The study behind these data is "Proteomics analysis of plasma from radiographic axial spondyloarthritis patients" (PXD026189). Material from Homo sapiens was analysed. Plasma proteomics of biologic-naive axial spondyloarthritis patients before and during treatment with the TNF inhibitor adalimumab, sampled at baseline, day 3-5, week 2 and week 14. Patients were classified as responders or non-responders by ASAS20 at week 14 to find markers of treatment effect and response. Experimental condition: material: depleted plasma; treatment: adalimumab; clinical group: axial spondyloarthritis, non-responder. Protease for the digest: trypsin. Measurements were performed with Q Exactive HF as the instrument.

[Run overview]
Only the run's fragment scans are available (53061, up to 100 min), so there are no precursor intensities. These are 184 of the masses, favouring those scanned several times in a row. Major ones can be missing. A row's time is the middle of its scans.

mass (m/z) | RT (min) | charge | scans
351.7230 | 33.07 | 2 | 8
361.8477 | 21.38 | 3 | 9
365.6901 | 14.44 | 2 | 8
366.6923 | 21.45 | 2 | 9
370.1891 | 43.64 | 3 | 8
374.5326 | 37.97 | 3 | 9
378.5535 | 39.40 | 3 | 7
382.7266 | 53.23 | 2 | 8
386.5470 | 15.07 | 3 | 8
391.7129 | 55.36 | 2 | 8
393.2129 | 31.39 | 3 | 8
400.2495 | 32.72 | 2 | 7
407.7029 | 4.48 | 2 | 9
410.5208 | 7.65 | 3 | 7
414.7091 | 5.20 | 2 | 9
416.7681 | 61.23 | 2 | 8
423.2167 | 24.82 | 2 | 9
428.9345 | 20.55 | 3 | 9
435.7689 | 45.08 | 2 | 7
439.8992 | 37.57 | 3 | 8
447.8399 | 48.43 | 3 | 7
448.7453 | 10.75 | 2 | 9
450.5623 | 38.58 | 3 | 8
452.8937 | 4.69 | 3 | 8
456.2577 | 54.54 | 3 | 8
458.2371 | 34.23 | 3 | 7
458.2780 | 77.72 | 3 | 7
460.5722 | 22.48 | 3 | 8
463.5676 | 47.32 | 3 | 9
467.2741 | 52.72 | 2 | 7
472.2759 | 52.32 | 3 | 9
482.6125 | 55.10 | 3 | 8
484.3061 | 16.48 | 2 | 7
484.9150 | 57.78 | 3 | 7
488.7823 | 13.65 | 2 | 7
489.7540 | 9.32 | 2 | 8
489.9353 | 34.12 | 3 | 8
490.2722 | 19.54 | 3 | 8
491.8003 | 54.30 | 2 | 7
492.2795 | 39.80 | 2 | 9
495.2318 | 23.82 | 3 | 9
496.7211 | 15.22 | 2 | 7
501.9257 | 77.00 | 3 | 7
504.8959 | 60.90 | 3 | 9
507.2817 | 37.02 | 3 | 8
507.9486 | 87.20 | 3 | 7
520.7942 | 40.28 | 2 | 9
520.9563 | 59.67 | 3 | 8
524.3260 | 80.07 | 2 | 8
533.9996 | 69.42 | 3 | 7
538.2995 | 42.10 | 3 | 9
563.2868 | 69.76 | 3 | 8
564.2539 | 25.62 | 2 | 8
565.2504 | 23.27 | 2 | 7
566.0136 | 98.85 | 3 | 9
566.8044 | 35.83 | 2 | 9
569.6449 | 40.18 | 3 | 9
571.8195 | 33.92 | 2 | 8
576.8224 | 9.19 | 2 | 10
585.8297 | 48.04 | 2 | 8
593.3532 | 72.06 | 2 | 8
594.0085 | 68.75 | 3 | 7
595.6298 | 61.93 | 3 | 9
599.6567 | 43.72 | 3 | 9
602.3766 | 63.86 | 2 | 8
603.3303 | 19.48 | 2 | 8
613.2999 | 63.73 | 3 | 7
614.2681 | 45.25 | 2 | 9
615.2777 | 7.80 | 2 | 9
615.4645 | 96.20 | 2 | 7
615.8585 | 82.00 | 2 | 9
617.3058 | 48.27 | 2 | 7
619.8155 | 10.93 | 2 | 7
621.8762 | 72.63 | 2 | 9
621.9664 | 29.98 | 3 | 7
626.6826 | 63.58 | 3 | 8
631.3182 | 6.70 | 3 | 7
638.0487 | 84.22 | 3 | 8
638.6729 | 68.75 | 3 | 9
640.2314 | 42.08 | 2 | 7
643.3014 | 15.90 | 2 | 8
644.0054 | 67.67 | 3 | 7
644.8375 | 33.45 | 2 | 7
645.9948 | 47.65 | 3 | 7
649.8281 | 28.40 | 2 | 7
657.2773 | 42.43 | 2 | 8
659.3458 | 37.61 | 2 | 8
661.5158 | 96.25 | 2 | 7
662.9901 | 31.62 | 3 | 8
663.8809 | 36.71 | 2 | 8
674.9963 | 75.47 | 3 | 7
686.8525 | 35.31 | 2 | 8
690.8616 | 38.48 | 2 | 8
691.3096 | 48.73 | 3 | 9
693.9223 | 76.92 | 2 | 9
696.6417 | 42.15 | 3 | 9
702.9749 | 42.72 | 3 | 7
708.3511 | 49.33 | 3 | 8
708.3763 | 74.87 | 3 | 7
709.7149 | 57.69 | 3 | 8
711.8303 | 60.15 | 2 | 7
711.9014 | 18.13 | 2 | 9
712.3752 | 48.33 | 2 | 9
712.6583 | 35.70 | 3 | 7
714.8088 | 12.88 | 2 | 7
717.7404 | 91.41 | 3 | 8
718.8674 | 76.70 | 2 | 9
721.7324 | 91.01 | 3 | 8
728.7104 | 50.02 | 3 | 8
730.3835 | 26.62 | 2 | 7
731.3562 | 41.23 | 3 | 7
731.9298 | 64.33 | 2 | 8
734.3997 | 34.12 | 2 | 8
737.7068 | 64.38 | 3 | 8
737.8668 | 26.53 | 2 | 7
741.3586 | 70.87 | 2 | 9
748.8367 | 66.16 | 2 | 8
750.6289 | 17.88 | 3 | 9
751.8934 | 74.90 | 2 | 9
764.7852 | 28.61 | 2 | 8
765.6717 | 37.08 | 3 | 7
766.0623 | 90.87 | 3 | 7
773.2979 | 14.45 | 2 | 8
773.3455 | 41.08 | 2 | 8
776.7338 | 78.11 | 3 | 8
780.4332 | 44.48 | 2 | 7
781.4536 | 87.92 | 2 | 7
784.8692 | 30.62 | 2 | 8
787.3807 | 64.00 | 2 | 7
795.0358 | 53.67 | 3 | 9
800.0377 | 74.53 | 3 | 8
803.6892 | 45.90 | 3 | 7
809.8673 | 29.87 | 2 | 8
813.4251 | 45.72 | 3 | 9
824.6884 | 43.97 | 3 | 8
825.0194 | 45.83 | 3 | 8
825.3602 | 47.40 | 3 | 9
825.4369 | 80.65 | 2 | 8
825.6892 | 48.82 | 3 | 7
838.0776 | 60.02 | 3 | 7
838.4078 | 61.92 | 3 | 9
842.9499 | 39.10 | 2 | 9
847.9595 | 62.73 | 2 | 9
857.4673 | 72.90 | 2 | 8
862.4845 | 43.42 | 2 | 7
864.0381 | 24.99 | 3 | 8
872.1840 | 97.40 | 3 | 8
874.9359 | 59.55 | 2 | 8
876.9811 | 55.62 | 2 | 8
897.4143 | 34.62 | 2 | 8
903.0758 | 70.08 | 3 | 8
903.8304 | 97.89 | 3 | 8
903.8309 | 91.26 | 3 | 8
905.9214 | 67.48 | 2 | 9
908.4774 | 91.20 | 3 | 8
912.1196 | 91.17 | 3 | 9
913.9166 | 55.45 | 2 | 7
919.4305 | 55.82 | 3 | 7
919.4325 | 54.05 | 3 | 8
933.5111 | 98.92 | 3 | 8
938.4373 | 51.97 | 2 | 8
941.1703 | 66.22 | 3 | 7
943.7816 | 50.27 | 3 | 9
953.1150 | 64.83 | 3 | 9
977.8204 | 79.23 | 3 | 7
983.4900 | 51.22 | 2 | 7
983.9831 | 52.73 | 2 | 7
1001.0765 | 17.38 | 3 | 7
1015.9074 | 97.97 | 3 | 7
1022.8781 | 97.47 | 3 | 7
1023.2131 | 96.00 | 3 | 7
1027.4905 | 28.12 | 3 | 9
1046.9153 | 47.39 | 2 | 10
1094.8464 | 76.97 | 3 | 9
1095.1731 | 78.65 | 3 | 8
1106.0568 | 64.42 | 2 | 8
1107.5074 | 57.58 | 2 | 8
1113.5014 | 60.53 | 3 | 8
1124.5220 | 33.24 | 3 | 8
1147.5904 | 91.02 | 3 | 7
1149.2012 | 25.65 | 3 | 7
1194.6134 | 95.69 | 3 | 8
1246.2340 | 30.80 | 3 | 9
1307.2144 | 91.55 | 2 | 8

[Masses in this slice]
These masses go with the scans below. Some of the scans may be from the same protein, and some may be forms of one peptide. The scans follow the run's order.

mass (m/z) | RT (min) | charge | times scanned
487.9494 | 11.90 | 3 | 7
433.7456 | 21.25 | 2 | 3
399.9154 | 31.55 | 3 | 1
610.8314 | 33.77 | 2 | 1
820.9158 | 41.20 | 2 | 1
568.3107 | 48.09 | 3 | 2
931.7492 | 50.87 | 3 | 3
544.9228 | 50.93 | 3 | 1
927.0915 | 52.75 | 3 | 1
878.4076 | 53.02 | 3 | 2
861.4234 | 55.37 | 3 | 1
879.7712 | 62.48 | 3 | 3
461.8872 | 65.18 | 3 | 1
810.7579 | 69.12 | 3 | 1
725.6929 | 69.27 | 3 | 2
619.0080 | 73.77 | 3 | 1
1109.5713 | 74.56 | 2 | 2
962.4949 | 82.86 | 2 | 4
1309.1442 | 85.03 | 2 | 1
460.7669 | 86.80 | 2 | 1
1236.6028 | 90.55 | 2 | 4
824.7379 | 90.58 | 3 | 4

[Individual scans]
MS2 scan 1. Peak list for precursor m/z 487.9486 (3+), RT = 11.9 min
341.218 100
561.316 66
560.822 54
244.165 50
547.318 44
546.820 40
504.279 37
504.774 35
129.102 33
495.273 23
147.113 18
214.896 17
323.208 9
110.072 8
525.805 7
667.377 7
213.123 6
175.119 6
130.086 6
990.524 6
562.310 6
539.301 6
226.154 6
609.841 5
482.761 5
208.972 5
Sequence: RRHQQ(deam)TVTIPPK
Assignment confidence: about even
Competing matches: RRHQ(deam)QTVTIPPK [less likely]
The fragments leave the site open.
Source protein: Complement C3 (C3, P01024), if the peptide is right
Interpreted peaks (top candidate):
immonium H	110.07
y1-H2O	129.10
y1-NH3	130.09
y1	147.11
y2-H2O	226.15
y2	244.17
y3-H2O	323.21
y3	341.22
b8++	504.77
b9++	561.32
b10++	609.84
b8-H2O	990.52

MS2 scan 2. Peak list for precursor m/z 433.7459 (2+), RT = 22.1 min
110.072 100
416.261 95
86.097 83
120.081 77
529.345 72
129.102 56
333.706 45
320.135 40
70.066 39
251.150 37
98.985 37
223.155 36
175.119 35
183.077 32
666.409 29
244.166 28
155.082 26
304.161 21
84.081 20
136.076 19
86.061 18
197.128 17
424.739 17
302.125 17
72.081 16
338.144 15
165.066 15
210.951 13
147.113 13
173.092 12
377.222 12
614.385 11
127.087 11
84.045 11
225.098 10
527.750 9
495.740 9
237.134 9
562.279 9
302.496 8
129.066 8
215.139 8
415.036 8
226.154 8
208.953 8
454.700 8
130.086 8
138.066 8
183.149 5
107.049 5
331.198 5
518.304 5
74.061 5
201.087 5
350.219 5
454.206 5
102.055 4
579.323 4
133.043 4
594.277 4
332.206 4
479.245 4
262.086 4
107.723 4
Sequence: (ac)-ASHLGLAR
Assignment confidence: highly likely
Source protein: Complement C3 (C3, P01024)
Interpreted peaks:
a1	86.06
immonium L/I	86.10
immonium H	110.07
a2	173.09
y1	175.12
b2-H2O	183.08
b2	201.09
int(HL-CO)	223.16
int(SH)	225.10
int(HL)	251.15
b3-H2O	320.14
y6++	333.71
b3	338.14
y7++	377.22
y4	416.26
prec-H2O++	424.74
y5	529.35
y6	666.41

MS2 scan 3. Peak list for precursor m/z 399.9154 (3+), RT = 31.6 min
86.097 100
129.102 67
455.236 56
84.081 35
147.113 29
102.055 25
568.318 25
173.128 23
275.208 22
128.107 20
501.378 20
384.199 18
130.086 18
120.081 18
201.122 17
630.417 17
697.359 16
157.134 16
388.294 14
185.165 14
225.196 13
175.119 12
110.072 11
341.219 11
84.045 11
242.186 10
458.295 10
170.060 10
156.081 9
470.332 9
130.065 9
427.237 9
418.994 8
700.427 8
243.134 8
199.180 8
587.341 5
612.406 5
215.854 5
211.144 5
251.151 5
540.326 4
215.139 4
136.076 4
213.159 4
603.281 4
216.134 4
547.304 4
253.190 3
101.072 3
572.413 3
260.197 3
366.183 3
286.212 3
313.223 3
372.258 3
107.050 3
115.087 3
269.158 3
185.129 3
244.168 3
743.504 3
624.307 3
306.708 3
Sequence: (ac)-RQGALELIKK
Assignment confidence: highly likely
Source protein: Complement C3 (C3, P01024)
Interpreted peaks:
immonium E-H2O	84.05
immonium K-NH3	84.08
immonium L/I	86.10
immonium Q	101.07
immonium E	102.06
y1-H2O	129.10
y1-NH3	130.09
y1	147.11
int(AL-CO)	157.13
int(AL)	185.13
int(LE-CO)	215.14
int(IK)	242.19
int(LE)	243.13
y2	275.21
y5-H2O++	306.71
b3-H2O	366.18
y6++	372.26
b3	384.20
y3	388.29
b4	455.24
y4	501.38
a5	540.33
b5	568.32
y5-H2O	612.41
y5	630.42
b6	697.36
y6	743.50

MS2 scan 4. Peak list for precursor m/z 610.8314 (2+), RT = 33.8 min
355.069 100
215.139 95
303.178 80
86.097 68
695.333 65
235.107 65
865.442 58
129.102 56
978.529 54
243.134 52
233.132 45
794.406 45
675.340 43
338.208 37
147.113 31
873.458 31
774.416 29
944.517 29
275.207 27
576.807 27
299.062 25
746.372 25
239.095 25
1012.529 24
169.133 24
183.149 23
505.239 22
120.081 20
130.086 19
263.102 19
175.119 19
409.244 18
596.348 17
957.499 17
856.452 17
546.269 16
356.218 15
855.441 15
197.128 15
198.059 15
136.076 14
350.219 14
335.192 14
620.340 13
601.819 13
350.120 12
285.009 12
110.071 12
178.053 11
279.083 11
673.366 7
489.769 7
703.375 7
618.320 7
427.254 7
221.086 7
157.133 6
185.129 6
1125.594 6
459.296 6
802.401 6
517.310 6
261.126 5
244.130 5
Sequence: EILAVSMSDKK
Assignment confidence: almost certain
Source protein: Complement C3 (C3, P01024)
Interpreted peaks:
immonium L/I	86.10
y1-H2O	129.10
y1-NH3	130.09
y1	147.11
a2	215.14
b2	243.13
y2	275.21
b3-H2O	338.21
b3	356.22
b4-H2O	409.24
b4	427.25
y9++	489.77
y6	695.33
y7	794.41
y8	865.44
y9	978.53

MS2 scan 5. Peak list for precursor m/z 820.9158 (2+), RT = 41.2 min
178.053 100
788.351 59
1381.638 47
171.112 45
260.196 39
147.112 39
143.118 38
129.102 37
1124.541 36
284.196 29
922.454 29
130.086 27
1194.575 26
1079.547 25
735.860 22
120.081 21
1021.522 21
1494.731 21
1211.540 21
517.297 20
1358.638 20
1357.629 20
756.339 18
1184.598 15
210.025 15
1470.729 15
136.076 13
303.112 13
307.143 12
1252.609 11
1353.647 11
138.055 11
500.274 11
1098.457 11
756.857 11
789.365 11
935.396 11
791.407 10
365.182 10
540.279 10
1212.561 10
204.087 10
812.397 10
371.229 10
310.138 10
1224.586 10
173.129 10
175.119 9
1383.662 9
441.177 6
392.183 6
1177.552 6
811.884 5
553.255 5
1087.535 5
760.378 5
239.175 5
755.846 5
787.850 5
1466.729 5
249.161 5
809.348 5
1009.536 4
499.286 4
Sequence: AVLYN(deam)YRQN(deam)QELK
Assignment confidence: highly likely
Competing matches: AVLYN(deam)YRQ(deam)NQELK [less likely]
The fragments leave the site open.
Source protein: Complement C3 (C3, P01024)
Interpreted peaks (top candidate):
y1-H2O	129.10
y1-NH3	130.09
immonium Y	136.08
a2	143.12
y1	147.11
b2	171.11
y2	260.20
b3	284.20
y3-H2O	371.23
int(LYN(deam))	392.18
y4-H2O	499.29
y4-NH3	500.27
y4	517.30
y8++	540.28
y11++	735.86
y6	760.38
prec-NH3++	812.40
y8	1079.55
b9	1124.54
y9-NH3	1177.55
y9	1194.58
b10	1252.61
a11	1353.65
y10	1357.63
y10 isotope	1358.64
b11	1381.64
a12	1466.73
y11	1470.73
b12	1494.73

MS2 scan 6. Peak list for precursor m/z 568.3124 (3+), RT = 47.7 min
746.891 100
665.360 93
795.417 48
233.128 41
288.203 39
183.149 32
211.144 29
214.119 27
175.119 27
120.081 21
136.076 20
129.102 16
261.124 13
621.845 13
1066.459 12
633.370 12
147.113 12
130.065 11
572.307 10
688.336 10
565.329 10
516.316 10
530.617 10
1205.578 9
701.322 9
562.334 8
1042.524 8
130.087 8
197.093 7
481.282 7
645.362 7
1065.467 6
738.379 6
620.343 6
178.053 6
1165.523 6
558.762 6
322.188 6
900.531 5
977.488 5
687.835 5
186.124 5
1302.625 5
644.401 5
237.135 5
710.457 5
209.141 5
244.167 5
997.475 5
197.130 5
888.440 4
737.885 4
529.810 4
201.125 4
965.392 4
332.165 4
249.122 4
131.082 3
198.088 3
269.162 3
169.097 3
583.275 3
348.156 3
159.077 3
Sequence: LPYSVVRNEQ(deam)VEIR
Assignment confidence: highly likely
Competing matches: LPYSVVRN(deam)EQVEIR [less likely]
The fragments leave the site open.
Source protein: Complement C3 (C3, P01024)
Interpreted peaks (top candidate):
immonium Y	136.08
y1	175.12
a2	183.15
b2	211.14
int(PY-CO)	233.13
int(PY)	261.12
y2	288.20
int(PYS)	348.16
y4	516.32
y13+++	530.62
y9++	572.31
y10++	621.85
y5	645.36
y11++	665.36
y12-H2O++	737.89
y12-NH3++	738.38
y12++	746.89
y13++	795.42
y7	888.44

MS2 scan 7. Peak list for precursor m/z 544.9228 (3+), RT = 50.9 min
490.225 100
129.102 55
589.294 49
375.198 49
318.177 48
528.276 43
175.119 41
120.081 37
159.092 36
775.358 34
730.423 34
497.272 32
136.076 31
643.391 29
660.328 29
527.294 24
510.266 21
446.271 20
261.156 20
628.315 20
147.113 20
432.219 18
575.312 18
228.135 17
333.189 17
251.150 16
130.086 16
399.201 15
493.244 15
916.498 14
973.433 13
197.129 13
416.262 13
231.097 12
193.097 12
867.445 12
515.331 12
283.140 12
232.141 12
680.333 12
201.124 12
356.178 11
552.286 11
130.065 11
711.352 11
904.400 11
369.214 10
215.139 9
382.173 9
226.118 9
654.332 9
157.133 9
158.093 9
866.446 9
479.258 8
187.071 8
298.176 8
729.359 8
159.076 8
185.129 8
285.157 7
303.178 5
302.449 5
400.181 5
Sequence: TPVAQMTEDAVDAER
Assignment confidence: almost certain
Source protein: Complement C3 (C3, P01024)
Interpreted peaks:
y1-NH3	158.09
y1	175.12
b3	298.18
b4	369.21
y3	375.20
b5-H2O	479.26
y4	490.23
b5	497.27
y5	589.29
b6	628.32
y6	660.33
b7-H2O	711.35
b7	729.36
y7	775.36
y8	904.40
b9	973.43

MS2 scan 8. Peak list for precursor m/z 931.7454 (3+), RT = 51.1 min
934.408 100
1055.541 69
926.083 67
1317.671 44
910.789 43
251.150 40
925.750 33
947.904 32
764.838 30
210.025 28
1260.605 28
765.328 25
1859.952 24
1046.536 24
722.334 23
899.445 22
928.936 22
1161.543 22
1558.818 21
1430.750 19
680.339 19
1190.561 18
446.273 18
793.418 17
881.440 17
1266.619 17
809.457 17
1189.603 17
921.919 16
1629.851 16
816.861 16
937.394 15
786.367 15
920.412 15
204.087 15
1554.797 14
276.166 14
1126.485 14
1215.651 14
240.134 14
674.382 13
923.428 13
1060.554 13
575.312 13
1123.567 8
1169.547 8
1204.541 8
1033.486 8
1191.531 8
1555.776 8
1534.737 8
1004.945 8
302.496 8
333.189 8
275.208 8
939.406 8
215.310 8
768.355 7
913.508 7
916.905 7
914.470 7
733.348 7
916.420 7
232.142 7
Sequence: EGVQKEDIPPADLSDQVPDTESETR, carrying a calcium ion in place of two protons (+37.947 Da) at an undetermined site
Assignment confidence: about even
Source protein: Complement C3 (C3, P01024), if the peptide is right
Interpreted peaks:
y2	276.17
y6	722.33
b15++	816.86
y17-NH3++	920.41
b17-NH3++	921.92
prec-H2O+++	925.75
prec-NH3+++	926.08
y17++	928.94
y8	934.41
b8	937.39
y9	1033.49
y20++	1126.49
y10	1161.54

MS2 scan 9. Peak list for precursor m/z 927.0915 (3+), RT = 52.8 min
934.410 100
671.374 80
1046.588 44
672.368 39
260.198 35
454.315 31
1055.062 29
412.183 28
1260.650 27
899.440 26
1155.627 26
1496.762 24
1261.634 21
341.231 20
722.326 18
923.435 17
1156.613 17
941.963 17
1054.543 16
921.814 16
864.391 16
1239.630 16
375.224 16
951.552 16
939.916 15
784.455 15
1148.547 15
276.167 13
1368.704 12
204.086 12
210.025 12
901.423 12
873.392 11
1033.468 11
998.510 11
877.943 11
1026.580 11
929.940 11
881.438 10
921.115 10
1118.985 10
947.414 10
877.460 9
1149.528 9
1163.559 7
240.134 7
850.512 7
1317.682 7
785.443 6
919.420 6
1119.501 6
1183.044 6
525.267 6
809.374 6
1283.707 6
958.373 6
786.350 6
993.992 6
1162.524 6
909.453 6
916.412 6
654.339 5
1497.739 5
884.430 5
Sequence: EGVQKEDIPPADLSDQVPDTESETR + an aluminium ion in place of three protons (+23.958 Da) (site open)
Assignment confidence: about even
Source protein: Complement C3 (C3, P01024), if the peptide is right
Interpreted peaks:
y2	276.17
b5-NH3	525.27
y6	722.33
b7	786.35
b8-H2O	881.44
b8	899.44
y8-H2O	916.41
b17++	923.44
y8	934.41
y9	1033.47
y20++	1119.50

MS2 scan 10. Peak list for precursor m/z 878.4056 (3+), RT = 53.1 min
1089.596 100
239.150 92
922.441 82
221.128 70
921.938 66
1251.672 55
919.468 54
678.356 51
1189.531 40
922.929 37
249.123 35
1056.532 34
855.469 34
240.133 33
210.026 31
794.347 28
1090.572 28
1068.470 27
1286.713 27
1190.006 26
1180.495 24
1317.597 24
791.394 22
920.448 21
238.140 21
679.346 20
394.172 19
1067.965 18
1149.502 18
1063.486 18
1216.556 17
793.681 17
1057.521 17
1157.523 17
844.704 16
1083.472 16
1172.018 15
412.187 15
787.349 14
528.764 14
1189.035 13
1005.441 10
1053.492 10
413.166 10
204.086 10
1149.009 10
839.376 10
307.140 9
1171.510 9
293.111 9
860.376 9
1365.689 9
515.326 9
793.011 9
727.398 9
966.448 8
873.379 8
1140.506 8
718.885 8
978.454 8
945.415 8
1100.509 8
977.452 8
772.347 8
Sequence: QKPDGVFQEDAPVIHQEM(ox)IGGLR plus an iron(III) ion in place of three protons (+52.911 Da), site not determined
Assignment confidence: about even
Source protein: Complement C3 (C3, P01024), if the peptide is right
Interpreted peaks:
b2-H2O	239.15
b2-NH3	240.13
b7++	413.17
y5	515.33
y9++	528.76
y13++	718.89
y7	791.39
y8-CH4SO	855.47
y8	919.47
y9	1056.53
y20++	1140.51
y21-NH3++	1180.50
y21++	1189.04
y11-NH3	1251.67

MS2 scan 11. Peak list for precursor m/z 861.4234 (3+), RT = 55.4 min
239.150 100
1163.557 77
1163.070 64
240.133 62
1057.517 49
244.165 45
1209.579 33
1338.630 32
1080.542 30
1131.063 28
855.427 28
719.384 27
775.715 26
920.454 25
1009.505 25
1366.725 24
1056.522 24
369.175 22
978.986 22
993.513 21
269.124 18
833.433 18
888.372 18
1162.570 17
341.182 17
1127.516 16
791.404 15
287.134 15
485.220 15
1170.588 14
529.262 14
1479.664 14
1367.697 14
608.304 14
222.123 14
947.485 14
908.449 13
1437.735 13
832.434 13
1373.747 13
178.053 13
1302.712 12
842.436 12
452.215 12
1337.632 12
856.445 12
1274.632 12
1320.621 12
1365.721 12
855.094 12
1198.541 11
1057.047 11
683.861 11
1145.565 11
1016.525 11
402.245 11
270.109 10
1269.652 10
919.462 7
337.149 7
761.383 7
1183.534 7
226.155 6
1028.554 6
Sequence: Q(deam)KPDGVFQEDAPVIHQ(deam)EM(ox)IGGLR
Assignment confidence: more likely than not
Competing matches: QKPDGVFQEDAPVIHQ(deam)EM(ox)IGGLR isolated at M+1 [less likely]
Either deamidation, or the instrument picked a heavier isotope.
Source protein: Complement C3 (C3, P01024)
Interpreted peaks (top candidate):
b2-H2O	240.13
int(PDG)	270.11
int(KPD)	341.18
int(PDGV)	369.18
y4	402.25
b4-H2O	452.22
y9++	529.26
b6-H2O	608.30
y12++	683.86
y13++	719.38
y21+++	775.72
y7	791.40
prec-H2O+++	855.43
y8	920.45
y17++	978.99
y9-CH4SO	993.51
y9	1057.52
b10-H2O	1127.52
y21-CH4SO++	1131.06
y21++	1163.07
y10	1170.59
b11-H2O	1198.54
y11	1269.65
y12	1366.73
y13	1437.74

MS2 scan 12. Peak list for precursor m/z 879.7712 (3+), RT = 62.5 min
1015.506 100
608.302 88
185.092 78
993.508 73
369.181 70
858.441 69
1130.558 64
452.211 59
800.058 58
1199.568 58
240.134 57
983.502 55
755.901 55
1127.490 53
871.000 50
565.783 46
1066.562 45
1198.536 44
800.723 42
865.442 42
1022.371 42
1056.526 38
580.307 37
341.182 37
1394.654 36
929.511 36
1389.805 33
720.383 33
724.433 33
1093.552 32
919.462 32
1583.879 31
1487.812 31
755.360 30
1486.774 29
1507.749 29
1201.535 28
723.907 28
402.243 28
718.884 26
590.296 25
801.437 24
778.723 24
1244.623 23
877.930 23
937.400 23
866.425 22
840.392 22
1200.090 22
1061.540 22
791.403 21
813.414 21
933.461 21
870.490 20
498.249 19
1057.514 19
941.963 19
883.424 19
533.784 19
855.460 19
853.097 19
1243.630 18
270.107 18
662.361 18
Sequence: QKPDGVFQE(cam)DAPVIHQEM(ox)IGGLR
Assignment confidence: less likely
Competing matches: QKPDGVFQED(cam)APVIHQEM(ox)IGGLR [less likely]
The fragments leave the site open.
Source protein: Complement C3 (C3, P01024), if the peptide is right
Interpreted peaks (top candidate):
b2-NH3	240.13
y4	402.24
b4-NH3	452.21
b6-NH3	608.30
y6	662.36
y13++	718.88
y7	791.40
y8-CH4SO	855.46
prec-CH4SO+++	858.44
b8-NH3	883.42
y8	919.46
y16++	933.46
y9	1056.53
b10	1201.54

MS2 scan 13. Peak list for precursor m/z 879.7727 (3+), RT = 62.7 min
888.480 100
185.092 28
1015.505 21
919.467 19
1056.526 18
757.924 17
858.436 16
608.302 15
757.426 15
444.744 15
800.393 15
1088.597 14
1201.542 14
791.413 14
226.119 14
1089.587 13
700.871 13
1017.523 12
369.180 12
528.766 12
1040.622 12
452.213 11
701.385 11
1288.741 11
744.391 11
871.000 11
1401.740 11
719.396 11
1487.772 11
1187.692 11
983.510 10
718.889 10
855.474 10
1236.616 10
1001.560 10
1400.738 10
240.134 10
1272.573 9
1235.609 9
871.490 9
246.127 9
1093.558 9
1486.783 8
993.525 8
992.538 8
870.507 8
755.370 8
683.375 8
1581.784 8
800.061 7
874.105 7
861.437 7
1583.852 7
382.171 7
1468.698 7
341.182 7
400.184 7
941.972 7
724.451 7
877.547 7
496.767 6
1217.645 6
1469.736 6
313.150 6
Sequence: QKPDGVFQE(cam)DAPVIHQEM(ox)IGGLR
Assignment confidence: less likely
Competing matches: QKPDGVFQED(cam)APVIHQEM(ox)IGGLR [less likely]
The fragments leave the site open.
Source protein: Complement C3 (C3, P01024), if the peptide is right
Interpreted peaks (top candidate):
b4-H2O++	226.12
b2-NH3	240.13
int(KPD)	341.18
b4-NH3	452.21
y9-CH4SO++	496.77
y9++	528.77
b6-NH3	608.30
y12++	683.38
y13++	718.89
y13++ isotope	719.40
b7-NH3	755.37
y7	791.41
prec-CH4SO+++	858.44
prec-NH3+++	874.11
y8	919.47
y9	1056.53
b10	1201.54
b11	1272.57
b13	1468.70
b14	1581.78

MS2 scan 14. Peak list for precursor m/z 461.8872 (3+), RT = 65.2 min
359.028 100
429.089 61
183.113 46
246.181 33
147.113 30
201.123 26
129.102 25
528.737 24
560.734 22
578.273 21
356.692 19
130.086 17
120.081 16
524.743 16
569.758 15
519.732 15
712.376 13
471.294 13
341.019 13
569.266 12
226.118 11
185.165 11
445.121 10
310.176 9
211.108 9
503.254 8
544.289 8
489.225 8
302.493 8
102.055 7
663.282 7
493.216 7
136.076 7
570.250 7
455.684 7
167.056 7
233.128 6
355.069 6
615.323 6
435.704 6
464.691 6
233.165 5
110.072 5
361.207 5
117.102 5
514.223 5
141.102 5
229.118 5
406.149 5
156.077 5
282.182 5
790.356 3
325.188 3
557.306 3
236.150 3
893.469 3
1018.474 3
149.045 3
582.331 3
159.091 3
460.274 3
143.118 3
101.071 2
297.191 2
Sequence: EVVADSVWVDVK with a calcium ion in place of two protons (+37.947 Da); the site is not settled
Assignment confidence: highly likely
Source protein: Complement C3 (C3, P01024)
Interpreted peaks:
a1	102.06
y1-H2O	129.10
y1-NH3	130.09
y1	147.11
immonium W	159.09
a2	201.12
b2-H2O	211.11
b2	229.12
y2	246.18
b3-H2O	310.18
y3	361.21
y4	460.27
y8++	493.22
y9-H2O++	519.73
y9++	528.74
y10-H2O++	569.27
y10-NH3++	569.76
y10++	578.27

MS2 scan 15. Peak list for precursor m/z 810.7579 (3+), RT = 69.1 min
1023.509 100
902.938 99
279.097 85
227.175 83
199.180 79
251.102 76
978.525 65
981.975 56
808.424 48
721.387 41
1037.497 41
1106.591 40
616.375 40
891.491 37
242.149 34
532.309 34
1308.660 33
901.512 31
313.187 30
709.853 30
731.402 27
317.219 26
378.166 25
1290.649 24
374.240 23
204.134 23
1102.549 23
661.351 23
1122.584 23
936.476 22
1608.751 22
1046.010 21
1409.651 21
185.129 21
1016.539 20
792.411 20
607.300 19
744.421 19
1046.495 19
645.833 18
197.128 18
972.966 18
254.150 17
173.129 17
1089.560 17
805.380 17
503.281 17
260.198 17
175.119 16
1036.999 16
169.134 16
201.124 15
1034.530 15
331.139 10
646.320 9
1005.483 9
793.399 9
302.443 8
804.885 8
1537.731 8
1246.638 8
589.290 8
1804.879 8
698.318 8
Sequence: ILLQGTPVAQM(diox)TEDAVDAERLK
Assignment confidence: highly likely
Source protein: Complement C3 (C3, P01024)
Interpreted peaks:
a2	199.18
b2	227.18
y2	260.20
y5	616.38
y6	731.40
y14++	804.89
y8	901.51
y16++	902.94
y18-H2O++	972.97
y18++	981.98
y9	1016.54
y19-H2O++	1037.00
y19-NH3++	1037.50
y19++	1046.01
y20++	1102.55
y11	1246.64
y12	1409.65
y13	1537.73
y14	1608.75
y16	1804.88

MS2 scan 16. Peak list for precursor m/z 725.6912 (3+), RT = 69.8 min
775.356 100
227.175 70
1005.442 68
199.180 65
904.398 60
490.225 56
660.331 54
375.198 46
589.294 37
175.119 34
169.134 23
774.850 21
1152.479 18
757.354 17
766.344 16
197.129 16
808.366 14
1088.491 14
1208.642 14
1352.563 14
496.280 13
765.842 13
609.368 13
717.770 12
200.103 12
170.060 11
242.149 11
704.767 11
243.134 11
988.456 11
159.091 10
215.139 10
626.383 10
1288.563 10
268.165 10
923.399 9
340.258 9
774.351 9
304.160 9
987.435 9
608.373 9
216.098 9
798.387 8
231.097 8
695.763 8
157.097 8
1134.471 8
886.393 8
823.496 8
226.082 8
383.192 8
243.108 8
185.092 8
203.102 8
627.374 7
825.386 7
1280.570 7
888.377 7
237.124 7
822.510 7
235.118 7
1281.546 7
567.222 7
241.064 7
Sequence: ILLQGTPVAQ(deam)M(ox)TEDAVDAER isolated at M+1
Assignment confidence: highly likely
Source protein: Complement C3 (C3, P01024)
Interpreted peaks:
int(PV-CO)	169.13
y1	175.12
int(PV)	197.13
a2	199.18
int(TE-CO)	203.10
b2	227.18
int(TE)	231.10
int(LQ)	242.15
int(PVA)	268.17
y2	304.16
b3	340.26
y3	375.20
y4	490.23
y5	589.29
b6-H2O	608.37
b6-NH3	609.37
b6	626.38
y6	660.33
y7-H2O	757.35
y14-H2O++	765.84
y14-H2O++ isotope	766.34
y14++	774.85
y7	775.36
b8	822.51
y8-H2O	886.39
y8	904.40
y9-H2O	987.44
y9	1005.44
y10-CH4SO	1088.49
y10-H2O	1134.47
y10	1152.48
y12-CH4SO	1288.56
y12	1352.56

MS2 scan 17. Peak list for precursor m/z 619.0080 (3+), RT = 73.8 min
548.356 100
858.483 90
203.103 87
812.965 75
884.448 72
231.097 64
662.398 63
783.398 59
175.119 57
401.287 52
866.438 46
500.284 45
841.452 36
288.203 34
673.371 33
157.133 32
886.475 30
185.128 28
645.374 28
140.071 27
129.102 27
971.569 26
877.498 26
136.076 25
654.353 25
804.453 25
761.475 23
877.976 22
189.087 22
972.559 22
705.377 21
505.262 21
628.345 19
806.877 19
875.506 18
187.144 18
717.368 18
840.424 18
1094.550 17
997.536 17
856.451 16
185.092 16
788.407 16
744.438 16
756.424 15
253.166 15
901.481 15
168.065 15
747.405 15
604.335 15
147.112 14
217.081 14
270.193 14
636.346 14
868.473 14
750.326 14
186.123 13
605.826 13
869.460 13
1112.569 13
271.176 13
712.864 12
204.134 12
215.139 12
Sequence: TELRPGETLN(-nh3)VNFLLR
Assignment confidence: more likely than not
Competing matches: TELRPGETLNVN(-nh3)FLLR [less likely]
The fragments leave the site open.
Source protein: Complement C3 (C3, P01024), if the peptide is right
Interpreted peaks (top candidate):
y1	175.12
int(TL-CO)	187.14
a2	203.10
int(TL)	215.14
b2	231.10
y2-H2O	270.19
y2-NH3	271.18
y2	288.20
y3	401.29
b4	500.28
y4	548.36
b6-H2O	636.35
y5-NH3	645.37
b6	654.35
y5	662.40
y6-NH3	744.44
y13++	756.42
y6	761.48
b7	783.40
y14-NH3++	804.45
y14++	812.97
y7-NH3	841.45
a8	856.45
y7	858.48
b8-H2O	866.44
y15-H2O++	868.47
b8	884.45
y8	971.57
b9	997.54
b10	1094.55

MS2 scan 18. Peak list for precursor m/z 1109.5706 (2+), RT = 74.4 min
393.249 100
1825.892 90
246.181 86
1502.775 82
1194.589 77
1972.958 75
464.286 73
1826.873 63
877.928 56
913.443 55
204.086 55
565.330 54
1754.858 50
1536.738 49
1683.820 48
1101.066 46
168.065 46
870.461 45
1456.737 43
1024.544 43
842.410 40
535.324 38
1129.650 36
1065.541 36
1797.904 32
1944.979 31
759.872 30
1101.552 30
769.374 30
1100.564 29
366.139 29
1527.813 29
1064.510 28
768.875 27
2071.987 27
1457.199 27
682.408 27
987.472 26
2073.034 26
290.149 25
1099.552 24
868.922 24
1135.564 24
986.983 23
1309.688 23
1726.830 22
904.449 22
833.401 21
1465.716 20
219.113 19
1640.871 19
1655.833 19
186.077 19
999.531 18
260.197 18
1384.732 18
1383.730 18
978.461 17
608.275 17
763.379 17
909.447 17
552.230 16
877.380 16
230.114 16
Sequence: GYTQQLAFRQ(deam)PSSAFAAFVK
Assignment confidence: almost certain
Source protein: Complement C3 (C3, P01024)
Interpreted peaks:
int(AF)	219.11
int(TQ)	230.11
y2	246.18
int(AFA)	290.15
y3	393.25
y4	464.29
y5	535.32
b14-H2O++	759.87
b14++	768.88
b14++ isotope	769.37
b15-H2O++	833.40
b15++	842.41
b16-H2O++	868.92
b16++	877.93
b17-H2O++	904.45
b8	909.45
b17++	913.44
b18-NH3++	978.46
b18++	986.98
y18++	999.53
y10	1024.54
b9	1065.54
prec-H2O++	1100.56
prec-NH3++	1101.07
y11-H2O	1135.56
b10	1194.59
y12	1309.69
y13	1456.74
b13	1465.72
y14	1527.81
b14	1536.74
y15	1640.87
b15	1683.82
b16	1754.86
b17	1825.89
b18	1972.96

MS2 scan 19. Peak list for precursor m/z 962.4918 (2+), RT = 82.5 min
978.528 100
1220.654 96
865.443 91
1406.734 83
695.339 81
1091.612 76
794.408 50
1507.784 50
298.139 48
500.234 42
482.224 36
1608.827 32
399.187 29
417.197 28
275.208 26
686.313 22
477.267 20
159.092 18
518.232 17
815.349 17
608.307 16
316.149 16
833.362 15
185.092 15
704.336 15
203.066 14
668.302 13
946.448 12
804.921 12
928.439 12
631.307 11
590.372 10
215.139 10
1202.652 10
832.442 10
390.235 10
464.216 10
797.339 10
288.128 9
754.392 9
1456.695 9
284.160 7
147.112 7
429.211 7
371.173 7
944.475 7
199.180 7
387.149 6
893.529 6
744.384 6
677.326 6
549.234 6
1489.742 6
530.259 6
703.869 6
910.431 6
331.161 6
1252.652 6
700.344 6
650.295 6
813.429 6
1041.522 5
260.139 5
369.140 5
Against scan 4, this peptide measures about 703.32 Da heavier. Recurring here: scan 4's y1, y2, y6, y7, y8 and y9. Moved by the same mass: scan 4's b2 to 946.45 (b8 here).
Sequence: DSITTWEILAVSMSDKK
Assignment confidence: almost certain
Source protein: Complement C3 (C3, P01024)
Interpreted peaks:
y1	147.11
immonium W	159.09
b2	203.07
int(IT)	215.14
y2	275.21
b3-H2O	298.14
b3	316.15
int(SDK)	331.16
y3	390.24
b4-H2O	399.19
b4	417.20
int(WEI)	429.21
y4	477.27
b5-H2O	500.23
int(TWEI)	530.26
y5	608.31
y6-H2O	677.33
b6-H2O	686.31
y6	695.34
y12++	703.87
y13++	754.39
y7	794.41
y14++	804.92
b7-H2O	815.35
b7	833.36
y8	865.44
b8-H2O	928.44
b8	946.45
y9	978.53
b9-H2O	1041.52
y10	1091.61
y11-H2O	1202.65
y11	1220.65
y12	1406.73
y13	1507.78
y14	1608.83

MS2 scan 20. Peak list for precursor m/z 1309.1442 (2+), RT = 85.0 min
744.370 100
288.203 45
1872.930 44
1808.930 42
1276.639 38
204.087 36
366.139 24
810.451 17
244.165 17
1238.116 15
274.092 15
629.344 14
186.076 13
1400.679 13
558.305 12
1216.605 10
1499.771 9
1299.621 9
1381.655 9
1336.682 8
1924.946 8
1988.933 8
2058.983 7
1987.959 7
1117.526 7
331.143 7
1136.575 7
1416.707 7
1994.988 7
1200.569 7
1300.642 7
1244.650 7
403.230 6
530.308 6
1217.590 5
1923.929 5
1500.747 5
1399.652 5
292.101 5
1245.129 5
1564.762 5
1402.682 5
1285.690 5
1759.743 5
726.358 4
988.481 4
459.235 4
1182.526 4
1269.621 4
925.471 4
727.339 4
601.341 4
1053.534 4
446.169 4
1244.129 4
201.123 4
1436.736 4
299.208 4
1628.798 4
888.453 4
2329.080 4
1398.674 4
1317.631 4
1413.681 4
Sequence: KGIC(cam)VADPFEVTVM(ox)QDFFIDLR isolated at M+1
Assignment confidence: almost certain
Source protein: Complement C3 (C3, P01024)
Interpreted peaks:
int(VT)	201.12
y2	288.20
b3	299.21
int(GIC(cam))	331.14
y3	403.23
int(C(cam)VAD)	446.17
b4	459.24
a5	530.31
b5	558.31
b6	629.34
b7-H2O	726.36
b7-NH3	727.34
b7	744.37
y6	810.45
y14++	888.45
y7	925.47
b9	988.48
y8	1053.53
b10	1117.53
y9-CH4SO	1136.58
y9	1200.57
b11	1216.61
prec-CH4SO++	1276.64
y10	1299.62
b12-NH3	1300.64
b12	1317.63
y11-CH4SO	1336.68
y11	1400.68
b13	1416.71
y12	1499.77
y13	1628.80
y15-CH4SO	1808.93
y15	1872.93
y16	1987.96
y17-CH4SO	1994.99
y17	2058.98
b20	2329.08

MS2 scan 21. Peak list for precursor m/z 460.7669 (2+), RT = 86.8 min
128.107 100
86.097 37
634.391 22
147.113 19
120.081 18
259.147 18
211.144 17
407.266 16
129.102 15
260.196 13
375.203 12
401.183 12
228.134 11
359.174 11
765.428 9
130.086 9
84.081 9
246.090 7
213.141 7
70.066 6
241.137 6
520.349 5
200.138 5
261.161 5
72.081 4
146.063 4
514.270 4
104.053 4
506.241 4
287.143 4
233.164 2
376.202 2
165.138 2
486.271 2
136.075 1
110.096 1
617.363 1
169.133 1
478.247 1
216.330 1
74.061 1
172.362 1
Sequence: (ac)-LMNIFLK
Assignment confidence: highly likely
Source protein: Complement C3 (C3, P01024)
Interpreted peaks:
immonium K-NH3	84.08
immonium L/I	86.10
immonium M	104.05
immonium F	120.08
a1	128.11
y1-H2O	129.10
y1-NH3	130.09
y1	147.11
int(NI-CO)	200.14
int(NI)	228.13
int(IF-CO)	233.16
int(MN)	246.09
a2	259.15
y2	260.20
int(IF)	261.16
b2	287.14
int(MNI)	359.17
int(NIF)	375.20
b3	401.18
y3	407.27
a4	486.27
int(MNIF)	506.24
b4	514.27
y4	520.35
y5-NH3	617.36
y5	634.39
y6	765.43

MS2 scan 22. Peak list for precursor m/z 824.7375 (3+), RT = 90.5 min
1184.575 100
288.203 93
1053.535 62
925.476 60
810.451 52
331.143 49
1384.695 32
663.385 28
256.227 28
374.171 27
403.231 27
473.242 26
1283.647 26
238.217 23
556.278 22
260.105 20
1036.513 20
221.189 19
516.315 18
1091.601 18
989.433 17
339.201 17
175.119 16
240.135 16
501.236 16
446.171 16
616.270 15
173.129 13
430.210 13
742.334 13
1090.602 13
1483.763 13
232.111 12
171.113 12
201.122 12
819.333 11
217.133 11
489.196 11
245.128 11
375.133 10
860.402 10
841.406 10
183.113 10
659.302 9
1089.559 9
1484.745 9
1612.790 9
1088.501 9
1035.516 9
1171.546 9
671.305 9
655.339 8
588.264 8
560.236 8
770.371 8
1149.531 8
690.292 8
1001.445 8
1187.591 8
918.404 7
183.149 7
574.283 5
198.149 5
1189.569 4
Sequence: GIC(cam)VADPFEVTVMQDFFIDLR
Assignment confidence: almost certain
Source protein: Complement C3 (C3, P01024)
Interpreted peaks:
b2	171.11
int(VT-CO)	173.13
y1	175.12
int(VT-H2O)	183.11
int(VT)	201.12
int(PF-CO)	217.13
int(C(cam)V-CO)	232.11
int(PF)	245.13
int(C(cam)V)	260.11
y2	288.20
b3	331.14
int(PFE)	374.17
int(MQD)	375.13
y3	403.23
b4	430.21
int(C(cam)VAD)	446.17
int(PFEV)	473.24
int(DPFE)	489.20
y4	516.32
b6	616.27
y5	663.39
y6	810.45
b8	860.40
y7	925.48
b9	989.43
y8-H2O	1035.52
y8-NH3	1036.51
y8	1053.54
b10	1088.50
b11-H2O	1171.55
y9	1184.58
b11	1189.57
y10	1283.65
y11	1384.70
y12	1483.76
y13	1612.79

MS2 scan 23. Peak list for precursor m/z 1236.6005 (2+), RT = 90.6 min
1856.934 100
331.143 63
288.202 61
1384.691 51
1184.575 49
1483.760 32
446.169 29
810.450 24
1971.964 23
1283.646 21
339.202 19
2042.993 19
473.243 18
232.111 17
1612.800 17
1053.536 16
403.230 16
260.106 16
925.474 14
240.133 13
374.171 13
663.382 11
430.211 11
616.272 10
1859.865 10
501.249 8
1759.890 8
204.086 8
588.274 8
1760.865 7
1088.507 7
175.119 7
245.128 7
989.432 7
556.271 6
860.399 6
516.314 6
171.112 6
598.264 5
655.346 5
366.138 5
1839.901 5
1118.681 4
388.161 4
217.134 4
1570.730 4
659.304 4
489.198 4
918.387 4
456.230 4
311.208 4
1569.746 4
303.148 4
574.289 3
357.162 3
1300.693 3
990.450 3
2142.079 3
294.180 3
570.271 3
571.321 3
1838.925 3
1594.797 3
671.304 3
The same neutral mass as scan 22, at another charge and at about the same time. Recurring here: scan 22's y6, y7, y8, y9, y10, y11, y12 and y13.
Sequence: GIC(cam)VADPFEVTVMQDFFIDLR
Assignment confidence: almost certain
Source protein: Complement C3 (C3, P01024)
Interpreted peaks:
b2	171.11
y1	175.12
int(PF-CO)	217.13
int(C(cam)V-CO)	232.11
int(PF)	245.13
int(C(cam)V)	260.11
y2	288.20
a3	303.15
b3	331.14
int(PFE)	374.17
y3	403.23
b4	430.21
int(C(cam)VAD)	446.17
int(DPFE)	489.20
b5	501.25
y4	516.31
int(PFEVT)	574.29
b6-H2O	598.26
b6	616.27
y5	663.38
y6	810.45
b8	860.40
y7	925.47
b9	989.43
y8	1053.54
b10	1088.51
y9	1184.58
y10	1283.65
y11	1384.69
y12	1483.76
y13-H2O	1594.80
y13	1612.80
y15-H2O	1838.93
y15-NH3	1839.90
y15	1856.93
y16	1971.96
y17	2042.99

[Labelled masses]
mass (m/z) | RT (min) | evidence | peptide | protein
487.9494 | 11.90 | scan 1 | RRHQQ(deam)TVTIPPK (only a guess) | C3, if the peptide is right
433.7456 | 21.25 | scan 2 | (ac)-ASHLGLAR | C3
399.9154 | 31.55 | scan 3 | (ac)-RQGALELIKK | C3
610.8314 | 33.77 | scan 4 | EILAVSMSDKK | C3
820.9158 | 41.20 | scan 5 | AVLYN(deam)YRQN(deam)QELK (site uncertain) | C3
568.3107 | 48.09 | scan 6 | LPYSVVRNEQ(deam)VEIR (site uncertain) | C3
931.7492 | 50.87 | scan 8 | EGVQKEDIPPADLSDQVPDTESETR plus a calcium ion in place of two protons (+37.947 Da), site not determined (only a guess) | C3, if the peptide is right
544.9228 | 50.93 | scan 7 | TPVAQMTEDAVDAER | C3
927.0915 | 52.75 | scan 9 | EGVQKEDIPPADLSDQVPDTESETR with an aluminium ion in place of three protons (+23.958 Da) (unlocalised) (only a guess) | C3, if the peptide is right
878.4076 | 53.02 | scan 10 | QKPDGVFQEDAPVIHQEM(ox)IGGLR plus an iron(III) ion in place of three protons (+52.911 Da), site not determined (only a guess) | C3, if the peptide is right
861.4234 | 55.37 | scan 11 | Q(deam)KPDGVFQEDAPVIHQ(deam)EM(ox)IGGLR (uncertain) | C3
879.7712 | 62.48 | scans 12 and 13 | QKPDGVFQE(cam)DAPVIHQEM(ox)IGGLR (only a guess) | C3, if the peptide is right
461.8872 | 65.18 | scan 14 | EVVADSVWVDVK with a calcium ion in place of two protons (+37.947 Da); the site is not settled | C3
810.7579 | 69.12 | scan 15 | ILLQGTPVAQM(diox)TEDAVDAERLK | C3
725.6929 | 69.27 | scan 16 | ILLQGTPVAQ(deam)M(ox)TEDAVDAER isolated at M+1 | C3
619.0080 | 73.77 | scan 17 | TELRPGETLN(-nh3)VNFLLR (uncertain) | C3, if the peptide is right
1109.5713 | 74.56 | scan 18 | GYTQQLAFRQ(deam)PSSAFAAFVK | C3
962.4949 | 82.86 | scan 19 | DSITTWEILAVSMSDKK | C3
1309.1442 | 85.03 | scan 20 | KGIC(cam)VADPFEVTVM(ox)QDFFIDLR isolated at M+1 | C3
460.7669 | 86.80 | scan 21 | (ac)-LMNIFLK | C3
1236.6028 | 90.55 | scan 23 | GIC(cam)VADPFEVTVMQDFFIDLR | C3
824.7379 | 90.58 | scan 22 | GIC(cam)VADPFEVTVMQDFFIDLR | C3

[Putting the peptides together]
- Scans 2, 3, 4, 5, 6, 7, 11, 14, 15, 16, 18, 19, 20, 21, 22 and 23: 15 peptides of Complement C3 (C3, P01024). These scans cover residues 545-556, 741-748, 790-861, 980-1001, 1042-1071 and 1112-1134 of its 1663 residues. Scans 1, 8, 9, 10, 12, 13 and 17 may belong here too.